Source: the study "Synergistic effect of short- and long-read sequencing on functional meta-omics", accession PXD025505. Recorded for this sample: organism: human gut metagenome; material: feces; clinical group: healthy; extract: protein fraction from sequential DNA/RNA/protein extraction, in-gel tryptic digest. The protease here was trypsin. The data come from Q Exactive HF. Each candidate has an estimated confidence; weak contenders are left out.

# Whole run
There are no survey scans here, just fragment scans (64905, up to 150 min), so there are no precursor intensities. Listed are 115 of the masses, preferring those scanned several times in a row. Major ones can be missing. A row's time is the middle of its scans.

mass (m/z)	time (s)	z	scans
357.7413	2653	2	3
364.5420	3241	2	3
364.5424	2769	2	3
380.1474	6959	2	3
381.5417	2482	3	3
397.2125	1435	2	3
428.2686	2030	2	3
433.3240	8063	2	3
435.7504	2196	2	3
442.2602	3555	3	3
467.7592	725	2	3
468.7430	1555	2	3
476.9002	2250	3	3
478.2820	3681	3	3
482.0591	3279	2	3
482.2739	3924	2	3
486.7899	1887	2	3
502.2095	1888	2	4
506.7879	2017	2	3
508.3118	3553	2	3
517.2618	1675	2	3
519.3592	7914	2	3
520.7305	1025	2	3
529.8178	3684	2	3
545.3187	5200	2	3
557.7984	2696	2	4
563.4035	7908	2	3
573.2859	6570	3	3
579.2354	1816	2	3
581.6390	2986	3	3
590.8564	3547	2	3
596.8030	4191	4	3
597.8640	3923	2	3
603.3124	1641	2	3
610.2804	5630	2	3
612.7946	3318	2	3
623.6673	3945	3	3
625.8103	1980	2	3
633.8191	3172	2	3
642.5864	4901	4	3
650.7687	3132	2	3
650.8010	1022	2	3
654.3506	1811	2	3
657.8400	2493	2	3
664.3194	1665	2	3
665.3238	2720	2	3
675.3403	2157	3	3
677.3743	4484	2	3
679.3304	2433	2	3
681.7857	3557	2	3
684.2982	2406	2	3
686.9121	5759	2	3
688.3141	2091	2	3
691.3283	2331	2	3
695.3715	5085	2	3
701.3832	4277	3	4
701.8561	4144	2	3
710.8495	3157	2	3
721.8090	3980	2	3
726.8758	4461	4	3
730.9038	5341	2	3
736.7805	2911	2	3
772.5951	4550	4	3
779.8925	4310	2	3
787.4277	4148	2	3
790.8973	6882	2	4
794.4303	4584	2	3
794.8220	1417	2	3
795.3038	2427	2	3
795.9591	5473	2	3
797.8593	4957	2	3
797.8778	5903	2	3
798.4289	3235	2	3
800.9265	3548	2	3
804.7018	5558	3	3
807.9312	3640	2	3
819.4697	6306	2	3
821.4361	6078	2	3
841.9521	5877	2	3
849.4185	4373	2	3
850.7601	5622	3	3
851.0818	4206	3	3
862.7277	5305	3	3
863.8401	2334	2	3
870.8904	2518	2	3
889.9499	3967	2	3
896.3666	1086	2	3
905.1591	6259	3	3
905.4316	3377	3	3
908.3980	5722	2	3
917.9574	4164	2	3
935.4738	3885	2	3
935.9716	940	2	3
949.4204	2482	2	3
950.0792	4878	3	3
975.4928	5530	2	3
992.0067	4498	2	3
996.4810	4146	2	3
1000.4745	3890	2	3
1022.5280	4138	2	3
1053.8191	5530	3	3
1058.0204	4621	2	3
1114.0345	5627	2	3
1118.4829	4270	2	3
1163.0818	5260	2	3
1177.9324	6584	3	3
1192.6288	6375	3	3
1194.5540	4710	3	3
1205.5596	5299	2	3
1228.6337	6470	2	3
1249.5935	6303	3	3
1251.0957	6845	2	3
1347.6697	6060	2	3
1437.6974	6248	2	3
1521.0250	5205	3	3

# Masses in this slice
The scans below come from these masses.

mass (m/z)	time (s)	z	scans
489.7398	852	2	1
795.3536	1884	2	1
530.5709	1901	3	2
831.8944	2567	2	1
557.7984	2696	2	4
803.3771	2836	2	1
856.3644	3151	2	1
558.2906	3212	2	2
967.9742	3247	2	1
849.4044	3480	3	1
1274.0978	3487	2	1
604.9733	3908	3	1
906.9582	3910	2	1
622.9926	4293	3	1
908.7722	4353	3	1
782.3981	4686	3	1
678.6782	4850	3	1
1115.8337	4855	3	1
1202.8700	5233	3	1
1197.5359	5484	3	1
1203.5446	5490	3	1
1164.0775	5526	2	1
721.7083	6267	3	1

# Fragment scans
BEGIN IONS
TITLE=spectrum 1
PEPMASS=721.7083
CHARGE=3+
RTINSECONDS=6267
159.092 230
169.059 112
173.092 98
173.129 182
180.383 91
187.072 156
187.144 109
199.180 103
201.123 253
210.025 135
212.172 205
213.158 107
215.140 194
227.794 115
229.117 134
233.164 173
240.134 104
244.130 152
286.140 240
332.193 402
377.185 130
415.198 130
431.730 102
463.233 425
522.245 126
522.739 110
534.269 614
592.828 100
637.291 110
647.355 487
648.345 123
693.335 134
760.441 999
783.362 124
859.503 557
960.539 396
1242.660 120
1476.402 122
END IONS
Interpretation: EGVFAGGDAVTGAATVILAMGAGK (confidence 90%)
Identified fragments:
169.059 → b2-H2O
173.092 → int. AT
173.129 → int. VT-CO
187.072 → b2
201.123 → int. VT
213.158 → int. VI
244.130 → int. AAT
286.140 → b3
332.193 → y4
415.198 → b4-H2O
463.233 → y5
534.269 → y6
647.355 → y7
760.441 → y8
859.503 → y9
960.539 → y10

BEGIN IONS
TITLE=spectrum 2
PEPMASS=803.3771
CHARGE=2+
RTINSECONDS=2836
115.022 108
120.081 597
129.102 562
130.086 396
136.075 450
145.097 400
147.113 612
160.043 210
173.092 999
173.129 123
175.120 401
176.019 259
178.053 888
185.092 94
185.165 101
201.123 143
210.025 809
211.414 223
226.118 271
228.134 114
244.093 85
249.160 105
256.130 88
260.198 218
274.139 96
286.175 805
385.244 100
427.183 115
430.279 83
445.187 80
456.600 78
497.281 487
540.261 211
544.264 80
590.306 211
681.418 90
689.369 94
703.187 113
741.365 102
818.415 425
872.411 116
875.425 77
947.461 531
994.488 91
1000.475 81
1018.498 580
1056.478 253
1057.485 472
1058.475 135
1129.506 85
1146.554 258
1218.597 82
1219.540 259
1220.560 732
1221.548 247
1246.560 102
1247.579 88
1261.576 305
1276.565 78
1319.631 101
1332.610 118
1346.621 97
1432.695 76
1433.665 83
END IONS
Interpretation: TATADQAEEVCAQIR (confidence 99%)
Identified fragments:
145.097 → a2
173.092 → b2
175.120 → y1
256.130 → b3-H2O
274.139 → b3
590.306 → y5
689.369 → y6
818.415 → y7
947.461 → y8
1000.475 → y9-H2O
1018.498 → y9
1146.554 → y10
1261.576 → y11
1332.610 → y12
1433.665 → y13

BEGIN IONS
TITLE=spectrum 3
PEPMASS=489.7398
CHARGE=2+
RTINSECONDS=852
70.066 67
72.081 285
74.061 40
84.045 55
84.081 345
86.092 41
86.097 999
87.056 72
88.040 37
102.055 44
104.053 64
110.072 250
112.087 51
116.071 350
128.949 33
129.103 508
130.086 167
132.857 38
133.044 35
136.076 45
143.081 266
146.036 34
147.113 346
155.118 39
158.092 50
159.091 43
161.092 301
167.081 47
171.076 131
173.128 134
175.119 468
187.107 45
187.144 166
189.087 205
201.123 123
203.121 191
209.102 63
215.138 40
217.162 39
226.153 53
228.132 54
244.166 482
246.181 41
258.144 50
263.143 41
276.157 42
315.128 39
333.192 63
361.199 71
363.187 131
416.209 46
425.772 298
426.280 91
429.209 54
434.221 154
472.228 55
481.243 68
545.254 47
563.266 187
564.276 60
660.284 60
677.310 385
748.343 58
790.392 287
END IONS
Interpretation: STLNEASEK (confidence 99%)
Identified fragments:
74.061 → immonium T
84.045 → immonium E-H2O
84.081 → immonium K-NH3
86.097 → immonium L/I
87.056 → immonium N
102.055 → immonium E
129.103 → y1-H2O
130.086 → y1-NH3
147.113 → y1
161.092 → a2
171.076 → b2-H2O
189.087 → b2
209.102 → y4-NH3^2+
258.144 → y2-H2O
276.157 → y2
315.128 → int. NEA
363.187 → y3
416.209 → b4
434.221 → y4
545.254 → b5
563.266 → y5
660.284 → y6-NH3
677.310 → y6
790.392 → y7

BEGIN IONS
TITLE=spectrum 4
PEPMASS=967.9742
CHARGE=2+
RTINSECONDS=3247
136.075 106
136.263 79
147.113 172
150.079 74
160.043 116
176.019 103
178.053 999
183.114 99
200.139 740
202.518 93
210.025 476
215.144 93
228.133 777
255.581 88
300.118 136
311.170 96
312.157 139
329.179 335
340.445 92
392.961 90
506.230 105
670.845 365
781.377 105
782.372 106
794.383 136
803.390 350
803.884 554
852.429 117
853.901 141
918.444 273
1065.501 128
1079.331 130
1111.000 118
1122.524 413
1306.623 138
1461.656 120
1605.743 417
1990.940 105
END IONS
Interpretation: NITPSDALGFHYTQGANK as its M+1 isotope (confidence 90%)
Identified fragments:
136.075 → immonium Y
147.113 → y1
200.139 → a2
228.133 → b2
300.118 → int. PSD
311.170 → b3-H2O
312.157 → b3-NH3
329.179 → b3
781.377 → y7
794.383 → y15-H2O^2+
803.390 → y15^2+
853.901 → y16^2+
918.444 → y8
1065.501 → y9
1122.524 → y10
1306.623 → y12
1605.743 → y15

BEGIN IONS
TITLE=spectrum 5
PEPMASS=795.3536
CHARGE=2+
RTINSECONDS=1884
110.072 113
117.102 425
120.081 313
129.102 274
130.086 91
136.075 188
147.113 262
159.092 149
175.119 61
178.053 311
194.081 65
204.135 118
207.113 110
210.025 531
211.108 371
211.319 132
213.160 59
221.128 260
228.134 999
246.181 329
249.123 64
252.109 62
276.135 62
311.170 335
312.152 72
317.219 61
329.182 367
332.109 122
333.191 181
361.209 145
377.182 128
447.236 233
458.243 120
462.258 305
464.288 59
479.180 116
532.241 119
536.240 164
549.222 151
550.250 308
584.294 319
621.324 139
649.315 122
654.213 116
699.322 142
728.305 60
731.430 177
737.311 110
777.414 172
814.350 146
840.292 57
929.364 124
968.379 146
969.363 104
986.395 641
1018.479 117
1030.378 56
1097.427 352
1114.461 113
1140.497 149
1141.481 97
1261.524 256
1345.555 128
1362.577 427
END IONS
Interpretation: VQTFQGDDDHNWK (confidence 99%)
Identified fragments:
110.072 → immonium H
120.081 → immonium F
129.102 → y1-H2O
130.086 → y1-NH3
147.113 → y1
159.092 → immonium W
211.108 → b2-NH3
221.128 → int. TF-CO
228.134 → b2
249.123 → int. TF
252.109 → int. HN
276.135 → int. FQ
311.170 → b3-H2O
312.152 → b3-NH3
329.182 → b3
333.191 → y2
377.182 → int. QTF
447.236 → y3
458.243 → b4-H2O
549.222 → y9-NH3^2+
584.294 → y4
699.322 → y5
737.311 → y12-NH3^2+
814.350 → y6
968.379 → y8-H2O
969.363 → y8-NH3
986.395 → y8
1097.427 → y9-NH3
1114.461 → y9
1261.524 → y10
1345.555 → y11-NH3
1362.577 → y11

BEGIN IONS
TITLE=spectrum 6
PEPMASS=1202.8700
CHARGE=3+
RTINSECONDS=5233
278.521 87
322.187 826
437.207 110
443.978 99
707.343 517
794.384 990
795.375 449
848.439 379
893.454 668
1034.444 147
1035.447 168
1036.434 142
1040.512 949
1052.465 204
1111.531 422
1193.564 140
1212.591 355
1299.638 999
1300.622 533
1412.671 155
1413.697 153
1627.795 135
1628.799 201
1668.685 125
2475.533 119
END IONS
Interpretation: SGYNSTNTQVGM(ox)GMENYQSQLSTAFVSGNVDFR as its M+1 isotope (confidence 45%) / SGYNSTNTQVGMGM(ox)ENYQSQLSTAFVSGNVDFR as its M+1 isotope (confidence 40%)
Too few site-determining ions to place the modification firmly.
Identified fragments for the first candidate:
322.187 → y2
437.207 → y3
707.343 → y6
794.384 → y7
893.454 → y8
1034.444 → b10-H2O
1035.447 → b10-NH3
1040.512 → y9
1052.465 → b10
1111.531 → y10
1212.591 → y11
1299.638 → y12
1627.795 → y15
1628.799 → y15 isotope

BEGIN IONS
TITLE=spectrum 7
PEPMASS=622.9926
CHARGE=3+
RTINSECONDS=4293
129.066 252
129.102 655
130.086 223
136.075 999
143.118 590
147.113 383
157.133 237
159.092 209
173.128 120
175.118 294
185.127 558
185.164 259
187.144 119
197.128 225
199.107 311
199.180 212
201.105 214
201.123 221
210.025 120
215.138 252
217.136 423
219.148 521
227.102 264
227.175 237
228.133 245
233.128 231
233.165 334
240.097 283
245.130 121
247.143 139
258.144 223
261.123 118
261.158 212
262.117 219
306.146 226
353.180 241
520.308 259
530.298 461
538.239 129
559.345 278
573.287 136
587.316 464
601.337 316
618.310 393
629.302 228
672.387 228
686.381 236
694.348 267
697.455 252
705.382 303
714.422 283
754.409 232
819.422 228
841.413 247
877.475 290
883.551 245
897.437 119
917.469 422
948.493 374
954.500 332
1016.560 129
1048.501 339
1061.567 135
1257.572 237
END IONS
Interpretation: unidentified

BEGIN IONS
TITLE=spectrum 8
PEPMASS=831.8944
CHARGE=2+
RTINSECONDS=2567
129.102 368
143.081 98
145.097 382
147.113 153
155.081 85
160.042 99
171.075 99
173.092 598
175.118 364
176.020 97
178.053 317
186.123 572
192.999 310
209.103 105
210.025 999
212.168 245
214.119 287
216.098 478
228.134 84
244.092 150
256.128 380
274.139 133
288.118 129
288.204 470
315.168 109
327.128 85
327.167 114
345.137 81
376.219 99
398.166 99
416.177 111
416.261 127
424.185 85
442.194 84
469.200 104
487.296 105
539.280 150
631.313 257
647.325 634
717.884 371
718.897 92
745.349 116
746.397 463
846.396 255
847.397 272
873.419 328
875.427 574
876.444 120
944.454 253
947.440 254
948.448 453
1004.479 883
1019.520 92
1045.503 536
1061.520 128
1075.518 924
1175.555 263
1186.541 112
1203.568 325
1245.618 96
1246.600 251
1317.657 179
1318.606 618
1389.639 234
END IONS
Compared with scan 2, the neutral mass is about 57.03 Da heavier. The peaks in common include that scan's b2, b3 and y1. Shifted by that mass: scan 2's y6 to 746.397, y8 to 1004.479, y9 to 1075.518, y10 to 1203.568, y11 to 1318.606.
Interpretation: TATADQAEEVC(cam)AQIR (confidence 99%)
Identified fragments:
145.097 → a2
155.081 → b2-H2O
173.092 → b2
175.118 → y1
216.098 → int. DQ-CO
244.092 → int. DQ
256.128 → b3-H2O
274.139 → b3
288.118 → int. TAD
288.204 → y2
327.167 → b4-H2O
416.177 → int. TADQ
416.261 → y3
442.194 → b5-H2O
487.296 → y4
647.325 → y5
746.397 → y6
1004.479 → y8
1075.518 → y9
1186.541 → y10-NH3
1203.568 → y10
1318.606 → y11
1389.639 → y12

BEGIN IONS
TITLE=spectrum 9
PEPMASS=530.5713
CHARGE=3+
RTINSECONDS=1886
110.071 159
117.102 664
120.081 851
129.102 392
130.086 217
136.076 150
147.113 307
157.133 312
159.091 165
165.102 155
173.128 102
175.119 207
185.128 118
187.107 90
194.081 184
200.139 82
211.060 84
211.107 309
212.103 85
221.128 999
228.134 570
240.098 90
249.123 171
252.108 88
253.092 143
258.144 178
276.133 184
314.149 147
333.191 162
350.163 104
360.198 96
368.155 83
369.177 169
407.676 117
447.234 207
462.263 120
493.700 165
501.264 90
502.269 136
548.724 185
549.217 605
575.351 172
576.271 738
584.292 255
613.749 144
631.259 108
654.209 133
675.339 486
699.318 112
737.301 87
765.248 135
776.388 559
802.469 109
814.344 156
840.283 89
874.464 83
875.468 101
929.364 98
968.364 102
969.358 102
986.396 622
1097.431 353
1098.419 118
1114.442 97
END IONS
Same neutral mass as scan 5, in a different charge state and at about the same time. Recurring here: that scan's y1, y2, y3, y4, y5, y6, y8 and y9.
Interpretation: VQTFQGDDDHNWK (confidence 99%)
Identified fragments:
110.071 → immonium H
120.081 → immonium F
129.102 → y1-H2O
130.086 → y1-NH3
147.113 → y1
159.091 → immonium W
200.139 → a2
211.107 → b2-NH3
221.128 → int. TF-CO
228.134 → b2
249.123 → int. TF
252.108 → int. HN
253.092 → int. DH
276.133 → int. FQ
333.191 → y2
350.163 → y5^2+
407.676 → y6^2+
447.234 → y3
493.700 → y8^2+
548.724 → y9-H2O^2+
549.217 → y9-NH3^2+
584.292 → y4
631.259 → y10^2+
699.318 → y5
737.301 → y12-NH3^2+
814.344 → y6
929.364 → y7
969.358 → y8-NH3
986.396 → y8
1097.431 → y9-NH3
1114.442 → y9

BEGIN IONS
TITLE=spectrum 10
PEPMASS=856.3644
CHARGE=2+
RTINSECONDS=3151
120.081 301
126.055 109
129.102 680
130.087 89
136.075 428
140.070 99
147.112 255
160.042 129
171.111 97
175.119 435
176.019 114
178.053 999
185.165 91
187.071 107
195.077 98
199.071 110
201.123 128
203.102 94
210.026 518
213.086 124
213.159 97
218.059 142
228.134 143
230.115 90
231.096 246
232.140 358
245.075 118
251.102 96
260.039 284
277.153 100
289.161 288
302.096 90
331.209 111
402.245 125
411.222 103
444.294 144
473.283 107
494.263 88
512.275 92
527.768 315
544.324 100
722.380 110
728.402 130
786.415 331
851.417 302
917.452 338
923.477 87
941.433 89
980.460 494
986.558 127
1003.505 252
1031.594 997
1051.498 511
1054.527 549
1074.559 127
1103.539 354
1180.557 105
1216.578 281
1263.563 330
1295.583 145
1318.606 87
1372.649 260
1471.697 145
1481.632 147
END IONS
Interpretation: ETGEDEAEEYDIVGR (confidence 90%)
Identified fragments:
136.075 → immonium Y
175.119 → y1
203.102 → a2
213.086 → b2-H2O
231.096 → b2
232.140 → y2
302.096 → int. GED
331.209 → y3
444.294 → y4
722.380 → y6
851.417 → y7
980.460 → y8
1051.498 → y9
1180.557 → y10
1295.583 → y11
1481.632 → y13

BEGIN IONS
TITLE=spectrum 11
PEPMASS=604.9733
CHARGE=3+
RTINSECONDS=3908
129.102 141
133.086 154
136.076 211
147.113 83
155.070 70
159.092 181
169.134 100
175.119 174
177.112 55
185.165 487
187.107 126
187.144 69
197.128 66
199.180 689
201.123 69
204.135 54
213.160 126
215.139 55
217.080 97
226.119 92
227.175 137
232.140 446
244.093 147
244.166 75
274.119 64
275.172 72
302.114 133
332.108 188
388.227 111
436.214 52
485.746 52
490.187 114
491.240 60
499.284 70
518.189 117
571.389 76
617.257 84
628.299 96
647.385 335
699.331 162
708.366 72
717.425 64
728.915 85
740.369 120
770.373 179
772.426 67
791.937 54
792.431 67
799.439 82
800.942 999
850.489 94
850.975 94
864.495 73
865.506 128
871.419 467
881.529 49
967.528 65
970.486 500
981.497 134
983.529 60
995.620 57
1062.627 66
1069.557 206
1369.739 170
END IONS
Interpretation: LISEDWVVTAAHC(cam)GVR (confidence 99%)
Identified fragments:
159.092 → immonium W
175.119 → y1
199.180 → a2
227.175 → b2
332.108 → int. SED
436.214 → y8^2+
485.746 → y9^2+
491.240 → y4
518.189 → int. SEDW
628.299 → y5
699.331 → y6
770.373 → y7
871.419 → y8
970.486 → y9
1069.557 → y10

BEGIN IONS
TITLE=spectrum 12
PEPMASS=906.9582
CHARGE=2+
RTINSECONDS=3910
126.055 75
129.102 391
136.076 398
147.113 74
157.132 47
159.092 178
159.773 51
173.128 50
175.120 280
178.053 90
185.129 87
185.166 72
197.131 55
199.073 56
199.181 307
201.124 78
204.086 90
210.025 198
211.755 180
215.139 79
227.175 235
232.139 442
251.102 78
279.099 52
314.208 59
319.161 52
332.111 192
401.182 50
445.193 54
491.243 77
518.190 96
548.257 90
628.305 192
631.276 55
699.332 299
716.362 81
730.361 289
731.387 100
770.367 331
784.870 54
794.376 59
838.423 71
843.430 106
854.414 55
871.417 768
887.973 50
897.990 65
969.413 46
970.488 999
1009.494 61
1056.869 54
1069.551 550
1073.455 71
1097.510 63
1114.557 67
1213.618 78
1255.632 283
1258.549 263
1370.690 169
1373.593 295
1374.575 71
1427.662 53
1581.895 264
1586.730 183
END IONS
Same neutral mass as scan 11, at another charge and at about the same time. The peaks in common include that scan's y1, y4, y5, y6, y7, y8, y9 and y10.
Interpretation: LISEDWVVTAAHC(cam)GVR (confidence 99%)
Identified fragments:
159.092 → immonium W
173.128 → int. IS-CO
175.120 → y1
199.181 → a2
201.124 → int. IS
227.175 → b2
314.208 → b3
332.111 → int. SED
401.182 → int. DWV
445.193 → int. ISED
491.243 → y4
518.190 → int. SEDW
628.305 → y5
699.332 → y6
770.367 → y7
784.870 → y14-H2O^2+
843.430 → b7
871.417 → y8
970.488 → y9
1069.551 → y10
1114.557 → b10
1255.632 → y11
1370.690 → y12
1586.730 → y14

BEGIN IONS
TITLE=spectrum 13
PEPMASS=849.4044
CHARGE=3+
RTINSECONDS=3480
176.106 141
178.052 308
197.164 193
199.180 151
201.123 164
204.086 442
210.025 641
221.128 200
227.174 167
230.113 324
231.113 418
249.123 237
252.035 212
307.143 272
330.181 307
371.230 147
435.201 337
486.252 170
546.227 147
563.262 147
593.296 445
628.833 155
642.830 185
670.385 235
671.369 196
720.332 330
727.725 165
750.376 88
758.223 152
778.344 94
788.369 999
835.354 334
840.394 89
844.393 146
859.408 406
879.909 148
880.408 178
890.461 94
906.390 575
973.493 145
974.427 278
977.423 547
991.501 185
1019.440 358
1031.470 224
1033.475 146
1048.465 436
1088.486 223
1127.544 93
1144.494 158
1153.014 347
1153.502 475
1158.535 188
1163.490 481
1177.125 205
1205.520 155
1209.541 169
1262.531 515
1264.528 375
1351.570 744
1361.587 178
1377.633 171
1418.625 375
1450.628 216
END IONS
Interpretation: KIEDISGFTHGVGWC(cam)APQQGAC(cam)K (confidence 99%)
Identified fragments:
307.143 → y2
371.230 → b3
435.201 → y4
486.252 → b4
546.227 → y5-NH3
563.262 → y5
593.296 → b11^2+
642.830 → b12^2+
778.344 → y14^2+
788.369 → y7
844.393 → b15^2+
859.408 → y8
879.909 → b16^2+
880.408 → b16^2+ isotope
890.461 → b8
973.493 → b9-H2O
974.427 → y18^2+
991.501 → b9
1019.440 → y9
1088.486 → y20^2+
1144.494 → y21-NH3^2+
1153.014 → y21^2+
1205.520 → y10
1209.541 → y22^2+
1262.531 → y11
1361.587 → y12
1418.625 → y13

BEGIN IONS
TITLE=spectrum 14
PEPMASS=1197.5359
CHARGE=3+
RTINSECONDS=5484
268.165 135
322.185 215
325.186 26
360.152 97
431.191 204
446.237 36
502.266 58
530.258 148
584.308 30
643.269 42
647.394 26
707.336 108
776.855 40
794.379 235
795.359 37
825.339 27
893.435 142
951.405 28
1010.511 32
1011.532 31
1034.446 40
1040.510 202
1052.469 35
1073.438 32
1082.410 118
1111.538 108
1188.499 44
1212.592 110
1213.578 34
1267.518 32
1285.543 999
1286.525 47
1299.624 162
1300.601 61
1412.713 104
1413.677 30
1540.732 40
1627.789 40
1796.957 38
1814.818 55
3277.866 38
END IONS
Interpretation: SGYNSTNTQVGMGMENYQSQLSTAFVSGNVDFR as its M+1 isotope (confidence 65%) / SGYNSTNTQVGMGMEN(deam)YQSQLSTAFVSGNVDFR (confidence 20%)
A deamidated peptide is hard to tell from a heavier isotope of the unmodified one.
Identified fragments for the first candidate:
322.185 → y2
707.336 → y6
794.379 → y7
825.339 → b8
893.435 → y8
1034.446 → b10-H2O
1040.510 → y9
1052.469 → b10
1111.538 → y10
1212.592 → y11
1299.624 → y12
1412.713 → y13
1627.789 → y15

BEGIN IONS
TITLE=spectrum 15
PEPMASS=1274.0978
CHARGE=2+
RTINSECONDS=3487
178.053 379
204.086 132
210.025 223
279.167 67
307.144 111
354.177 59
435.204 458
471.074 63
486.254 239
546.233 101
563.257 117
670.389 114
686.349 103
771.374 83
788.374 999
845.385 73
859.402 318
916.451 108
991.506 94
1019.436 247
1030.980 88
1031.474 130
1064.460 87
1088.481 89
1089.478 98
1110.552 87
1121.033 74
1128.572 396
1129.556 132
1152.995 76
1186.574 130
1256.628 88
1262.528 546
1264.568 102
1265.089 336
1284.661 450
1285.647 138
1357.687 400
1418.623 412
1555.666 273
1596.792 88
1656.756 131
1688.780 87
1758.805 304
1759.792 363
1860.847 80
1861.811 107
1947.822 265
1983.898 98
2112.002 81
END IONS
Interpretation: KIEDISGFTHGVGWC(cam)APQQGAC(cam)K as its M+1 isotope (confidence 99%)
Identified fragments:
307.144 → y2
354.177 → int. PQQ
435.204 → y4
486.254 → b4
546.233 → y5-NH3
563.257 → y5
788.374 → y7
859.402 → y8
991.506 → b9
1019.436 → y9
1030.980 → y19^2+
1031.474 → y19^2+ isotope
1088.481 → y20^2+
1110.552 → b10-H2O
1128.572 → b10
1152.995 → y21^2+
1262.528 → y11
1265.089 → parent-NH3^2+
1284.661 → b12
1418.623 → y13
1555.666 → y14
1656.756 → y15
1758.805 → b16
1860.847 → y17
1947.822 → y18
2112.002 → b19

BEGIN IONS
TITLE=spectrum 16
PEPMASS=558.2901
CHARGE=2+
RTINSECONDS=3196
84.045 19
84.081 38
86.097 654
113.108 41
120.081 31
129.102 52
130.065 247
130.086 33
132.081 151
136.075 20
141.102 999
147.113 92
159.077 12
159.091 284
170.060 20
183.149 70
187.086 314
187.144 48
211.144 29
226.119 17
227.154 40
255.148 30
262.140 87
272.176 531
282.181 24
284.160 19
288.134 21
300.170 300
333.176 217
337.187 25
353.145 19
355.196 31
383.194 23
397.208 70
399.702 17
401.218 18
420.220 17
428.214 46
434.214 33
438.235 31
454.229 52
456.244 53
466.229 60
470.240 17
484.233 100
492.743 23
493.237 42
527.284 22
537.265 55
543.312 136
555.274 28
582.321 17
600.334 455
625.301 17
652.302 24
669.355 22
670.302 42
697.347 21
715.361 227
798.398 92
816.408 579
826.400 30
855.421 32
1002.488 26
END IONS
Interpretation: LWTN(deam)GPIADK (confidence 99%)
Identified fragments:
84.081 → immonium K-NH3
86.097 → immonium L/I
129.102 → y1-H2O
130.086 → y1-NH3
147.113 → y1
159.091 → immonium W
183.149 → int. PI-CO
211.144 → int. PI
262.140 → y2
272.176 → a2
282.181 → int. PIA
288.134 → int. WT
300.170 → b2
333.176 → y3
383.194 → int. N(deam)GPI
397.208 → int. PIAD
399.702 → y8-H2O^2+
401.218 → b3
492.743 → y9-H2O^2+
493.237 → y9-NH3^2+
543.312 → y5
582.321 → y6-H2O
600.334 → y6
652.302 → b6-H2O
697.347 → y7-H2O
715.361 → y7
798.398 → y8-H2O
816.408 → y8
1002.488 → y9

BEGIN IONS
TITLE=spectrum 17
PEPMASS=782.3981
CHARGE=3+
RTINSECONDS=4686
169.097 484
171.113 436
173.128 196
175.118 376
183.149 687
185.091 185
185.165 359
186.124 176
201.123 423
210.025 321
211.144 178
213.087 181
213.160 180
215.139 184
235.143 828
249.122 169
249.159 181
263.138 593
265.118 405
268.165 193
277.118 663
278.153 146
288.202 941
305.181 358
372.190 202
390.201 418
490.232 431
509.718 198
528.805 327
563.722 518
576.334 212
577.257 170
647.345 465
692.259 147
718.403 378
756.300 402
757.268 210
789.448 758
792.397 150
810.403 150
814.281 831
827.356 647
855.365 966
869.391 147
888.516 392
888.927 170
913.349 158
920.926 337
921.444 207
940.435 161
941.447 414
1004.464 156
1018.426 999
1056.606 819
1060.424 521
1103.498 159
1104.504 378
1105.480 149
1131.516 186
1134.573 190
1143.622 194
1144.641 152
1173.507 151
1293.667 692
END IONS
Interpretation: MGHVDSEVYLASPAVAAASAITGK (confidence 90%)
Identified fragments:
186.124 → y2-H2O
201.123 → y4-NH3^2+
268.165 → int. PAV
305.181 → y3
509.718 → b9^2+
528.805 → y12^2+
576.334 → y6
718.403 → y8
756.300 → b7
789.448 → y9
855.365 → b8
888.516 → y10
1018.426 → b9
1056.606 → y12
1131.516 → b10
1143.622 → y13

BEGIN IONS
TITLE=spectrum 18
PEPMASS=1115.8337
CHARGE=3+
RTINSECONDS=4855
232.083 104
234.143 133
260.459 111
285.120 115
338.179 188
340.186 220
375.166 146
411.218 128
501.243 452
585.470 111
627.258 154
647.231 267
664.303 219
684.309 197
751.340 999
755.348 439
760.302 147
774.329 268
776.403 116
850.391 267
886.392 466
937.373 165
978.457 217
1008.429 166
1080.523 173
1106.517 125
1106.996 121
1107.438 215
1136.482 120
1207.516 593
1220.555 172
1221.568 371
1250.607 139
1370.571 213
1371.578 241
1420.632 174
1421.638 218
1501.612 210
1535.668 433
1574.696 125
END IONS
Interpretation: AGSEPEIAMPYNTGYEVDAENQQVSYYYR as its M+1 isotope (confidence 40%) / AGSEPEIAMPYN(deam)VGYEVDAENQQVSYYYR as its M+2 isotope (confidence 30%) / AGSEPEIAMPYNVGYEVDAENQQVSYYYR as its M+3 isotope (confidence 20%)
Identified fragments for the first candidate:
338.179 → y2
340.186 → int. PEI
375.166 → int. PYN
411.218 → int. PEIA
501.243 → y3
664.303 → y4
684.309 → b7
751.340 → y5
755.348 → b8
850.391 → y6
886.392 → b9
978.457 → y7
1106.517 → y8
1220.555 → y9
1221.568 → y9 isotope
1420.632 → y11
1421.638 → y11 isotope
1535.668 → y12

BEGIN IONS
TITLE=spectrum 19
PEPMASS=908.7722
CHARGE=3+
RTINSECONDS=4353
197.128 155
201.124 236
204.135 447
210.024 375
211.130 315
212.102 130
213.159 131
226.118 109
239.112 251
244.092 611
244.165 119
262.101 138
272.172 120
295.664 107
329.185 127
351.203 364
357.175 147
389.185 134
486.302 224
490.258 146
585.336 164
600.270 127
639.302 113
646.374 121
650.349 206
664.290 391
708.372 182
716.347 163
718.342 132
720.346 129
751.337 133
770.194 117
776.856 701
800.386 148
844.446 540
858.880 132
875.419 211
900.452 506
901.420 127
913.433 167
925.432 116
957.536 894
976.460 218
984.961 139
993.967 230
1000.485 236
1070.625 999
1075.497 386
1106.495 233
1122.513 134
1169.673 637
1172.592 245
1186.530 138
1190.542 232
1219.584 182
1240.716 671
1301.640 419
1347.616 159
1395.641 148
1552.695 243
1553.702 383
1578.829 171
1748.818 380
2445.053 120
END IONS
Interpretation: SSSLYTVHTPVPAGHDYFDEGLFGK (confidence 99%)
Identified fragments:
204.135 → y2
226.118 → int. PAG
244.092 → b3-H2O
262.101 → b3
351.203 → y3
357.175 → b4-H2O
639.302 → b6
650.349 → y6
664.290 → y11^2+
720.346 → b7-H2O
776.856 → y14^2+
875.419 → b8
925.432 → y17^2+
976.460 → b9
984.961 → y18-H2O^2+
993.967 → y18^2+
1075.497 → y9
1172.592 → b11
1190.542 → y10
1552.695 → y14
1553.702 → y14 isotope
1748.818 → y16

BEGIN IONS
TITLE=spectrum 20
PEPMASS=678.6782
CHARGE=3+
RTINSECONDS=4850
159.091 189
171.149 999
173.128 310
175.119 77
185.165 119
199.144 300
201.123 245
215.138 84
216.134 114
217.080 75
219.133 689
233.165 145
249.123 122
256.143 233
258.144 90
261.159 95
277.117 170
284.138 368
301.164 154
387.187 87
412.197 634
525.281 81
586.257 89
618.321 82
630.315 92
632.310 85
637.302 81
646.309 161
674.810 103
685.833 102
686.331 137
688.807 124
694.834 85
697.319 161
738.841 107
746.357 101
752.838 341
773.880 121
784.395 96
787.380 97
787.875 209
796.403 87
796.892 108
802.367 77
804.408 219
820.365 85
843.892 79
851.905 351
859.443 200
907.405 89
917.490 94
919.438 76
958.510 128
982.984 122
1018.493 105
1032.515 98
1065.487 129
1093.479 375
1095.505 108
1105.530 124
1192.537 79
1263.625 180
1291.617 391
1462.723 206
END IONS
Interpretation: VVGGEDARPHSWPWQISL (confidence 99%)
Identified fragments:
159.091 → immonium W
171.149 → a2
199.144 → b2
201.123 → y2-H2O
219.133 → y2
412.197 → int. PWQ
525.281 → int. PWQI
637.302 → b12-H2O^2+
646.309 → b12^2+
685.833 → b13-H2O^2+
686.331 → b13-NH3^2+
694.834 → b13^2+
784.395 → b8
787.875 → b14^2+
796.892 → y13^2+
851.905 → b15^2+
1018.493 → b10
1105.530 → b11
1263.625 → a12
1291.617 → b12

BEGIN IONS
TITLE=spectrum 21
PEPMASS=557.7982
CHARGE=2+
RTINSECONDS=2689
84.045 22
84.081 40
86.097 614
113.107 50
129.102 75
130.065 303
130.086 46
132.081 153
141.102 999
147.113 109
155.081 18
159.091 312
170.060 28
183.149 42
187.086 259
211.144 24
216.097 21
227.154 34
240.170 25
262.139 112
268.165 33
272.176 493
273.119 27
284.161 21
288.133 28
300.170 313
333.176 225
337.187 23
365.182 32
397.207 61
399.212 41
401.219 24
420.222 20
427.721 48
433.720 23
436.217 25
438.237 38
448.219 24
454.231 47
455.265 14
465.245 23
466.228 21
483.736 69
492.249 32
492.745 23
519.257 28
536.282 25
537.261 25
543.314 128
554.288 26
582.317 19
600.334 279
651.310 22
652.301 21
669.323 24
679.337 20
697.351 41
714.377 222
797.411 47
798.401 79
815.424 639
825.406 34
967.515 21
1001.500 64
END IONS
Compared with scan 16, this peptide measures about 0.98 Da lighter. Shared peaks include scan 16's b2, b3, y1, y2, y3, y5 and y6. Moved by the same mass: scan 16's y7 to 714.377, y8 to 815.424, y9 to 1001.500.
Interpretation: LWTNGPIADK (confidence 99%)
Identified fragments:
84.081 → immonium K-NH3
86.097 → immonium L/I
129.102 → y1-H2O
130.086 → y1-NH3
147.113 → y1
155.081 → int. GP
159.091 → immonium W
183.149 → int. PI-CO
211.144 → int. PI
216.097 → int. TN
262.139 → y2
268.165 → int. GPI
272.176 → a2
273.119 → int. TNG
288.133 → int. WT
300.170 → b2
333.176 → y3
397.207 → int. PIAD
399.212 → y8-H2O^2+
401.219 → b3
492.249 → y9-H2O^2+
492.745 → y9-NH3^2+
543.314 → y5
600.334 → y6
697.351 → y7-NH3
714.377 → y7
797.411 → y8-H2O
798.401 → y8-NH3
815.424 → y8
1001.500 → y9

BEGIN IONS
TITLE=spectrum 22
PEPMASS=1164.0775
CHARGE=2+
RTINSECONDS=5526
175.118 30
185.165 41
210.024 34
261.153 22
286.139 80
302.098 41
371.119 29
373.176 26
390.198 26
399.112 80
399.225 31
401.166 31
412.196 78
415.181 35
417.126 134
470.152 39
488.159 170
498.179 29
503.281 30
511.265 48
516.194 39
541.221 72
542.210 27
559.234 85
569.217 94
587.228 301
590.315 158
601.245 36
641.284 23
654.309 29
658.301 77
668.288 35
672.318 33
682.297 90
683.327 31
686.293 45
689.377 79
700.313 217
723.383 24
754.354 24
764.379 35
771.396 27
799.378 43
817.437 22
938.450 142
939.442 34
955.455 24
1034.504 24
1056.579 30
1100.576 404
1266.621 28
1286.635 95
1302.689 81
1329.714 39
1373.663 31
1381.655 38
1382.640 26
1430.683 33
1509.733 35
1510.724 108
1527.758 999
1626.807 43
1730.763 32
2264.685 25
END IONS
Interpretation: no confident match

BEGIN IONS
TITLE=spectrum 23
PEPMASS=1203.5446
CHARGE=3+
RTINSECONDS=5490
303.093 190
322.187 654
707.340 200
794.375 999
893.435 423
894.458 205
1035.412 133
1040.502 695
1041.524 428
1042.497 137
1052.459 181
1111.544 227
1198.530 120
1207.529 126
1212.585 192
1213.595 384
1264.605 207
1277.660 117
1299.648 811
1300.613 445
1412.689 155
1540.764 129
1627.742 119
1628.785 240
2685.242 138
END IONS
Interpretation: SGYNSTNTQVGM(ox)GMENYQSQLSTAFVSGNVDFR as its M+3 isotope (confidence 45%) / SGYNSTNTQVGMGM(ox)ENYQSQLSTAFVSGNVDFR as its M+3 isotope (confidence 40%)
Too few site-determining ions to place the modification firmly.
Identified fragments for the first candidate:
322.187 → y2
707.340 → y6
794.375 → y7
893.435 → y8
1035.412 → b10-NH3
1040.502 → y9
1052.459 → b10
1111.544 → y10
1212.585 → y11
1213.595 → y11 isotope
1299.648 → y12
1412.689 → y13
1540.764 → y14

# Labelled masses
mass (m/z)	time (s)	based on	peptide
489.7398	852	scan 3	STLNEASEK
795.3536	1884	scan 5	VQTFQGDDDHNWK
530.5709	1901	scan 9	VQTFQGDDDHNWK
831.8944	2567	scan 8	TATADQAEEVC(cam)AQIR
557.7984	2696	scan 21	LWTNGPIADK
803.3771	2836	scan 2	TATADQAEEVCAQIR
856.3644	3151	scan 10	ETGEDEAEEYDIVGR
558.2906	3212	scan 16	LWTN(deam)GPIADK
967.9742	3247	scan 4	NITPSDALGFHYTQGANK as its M+1 isotope
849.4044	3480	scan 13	KIEDISGFTHGVGWC(cam)APQQGAC(cam)K
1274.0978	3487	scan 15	KIEDISGFTHGVGWC(cam)APQQGAC(cam)K as its M+1 isotope
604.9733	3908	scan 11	LISEDWVVTAAHC(cam)GVR
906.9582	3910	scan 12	LISEDWVVTAAHC(cam)GVR
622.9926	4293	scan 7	unlabelled
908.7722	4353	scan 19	SSSLYTVHTPVPAGHDYFDEGLFGK
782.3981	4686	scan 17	MGHVDSEVYLASPAVAAASAITGK
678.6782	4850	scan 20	VVGGEDARPHSWPWQISL
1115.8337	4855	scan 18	AGSEPEIAMPYNTGYEVDAENQQVSYYYR as its M+1 isotope (only a guess)
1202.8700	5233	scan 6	SGYNSTNTQVGM(ox)GMENYQSQLSTAFVSGNVDFR as its M+1 isotope (site uncertain)
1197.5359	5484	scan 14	SGYNSTNTQVGMGMENYQSQLSTAFVSGNVDFR as its M+1 isotope (uncertain)
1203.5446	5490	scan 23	SGYNSTNTQVGM(ox)GMENYQSQLSTAFVSGNVDFR as its M+3 isotope (site uncertain)
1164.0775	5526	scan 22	unlabelled
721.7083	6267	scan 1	EGVFAGGDAVTGAATVILAMGAGK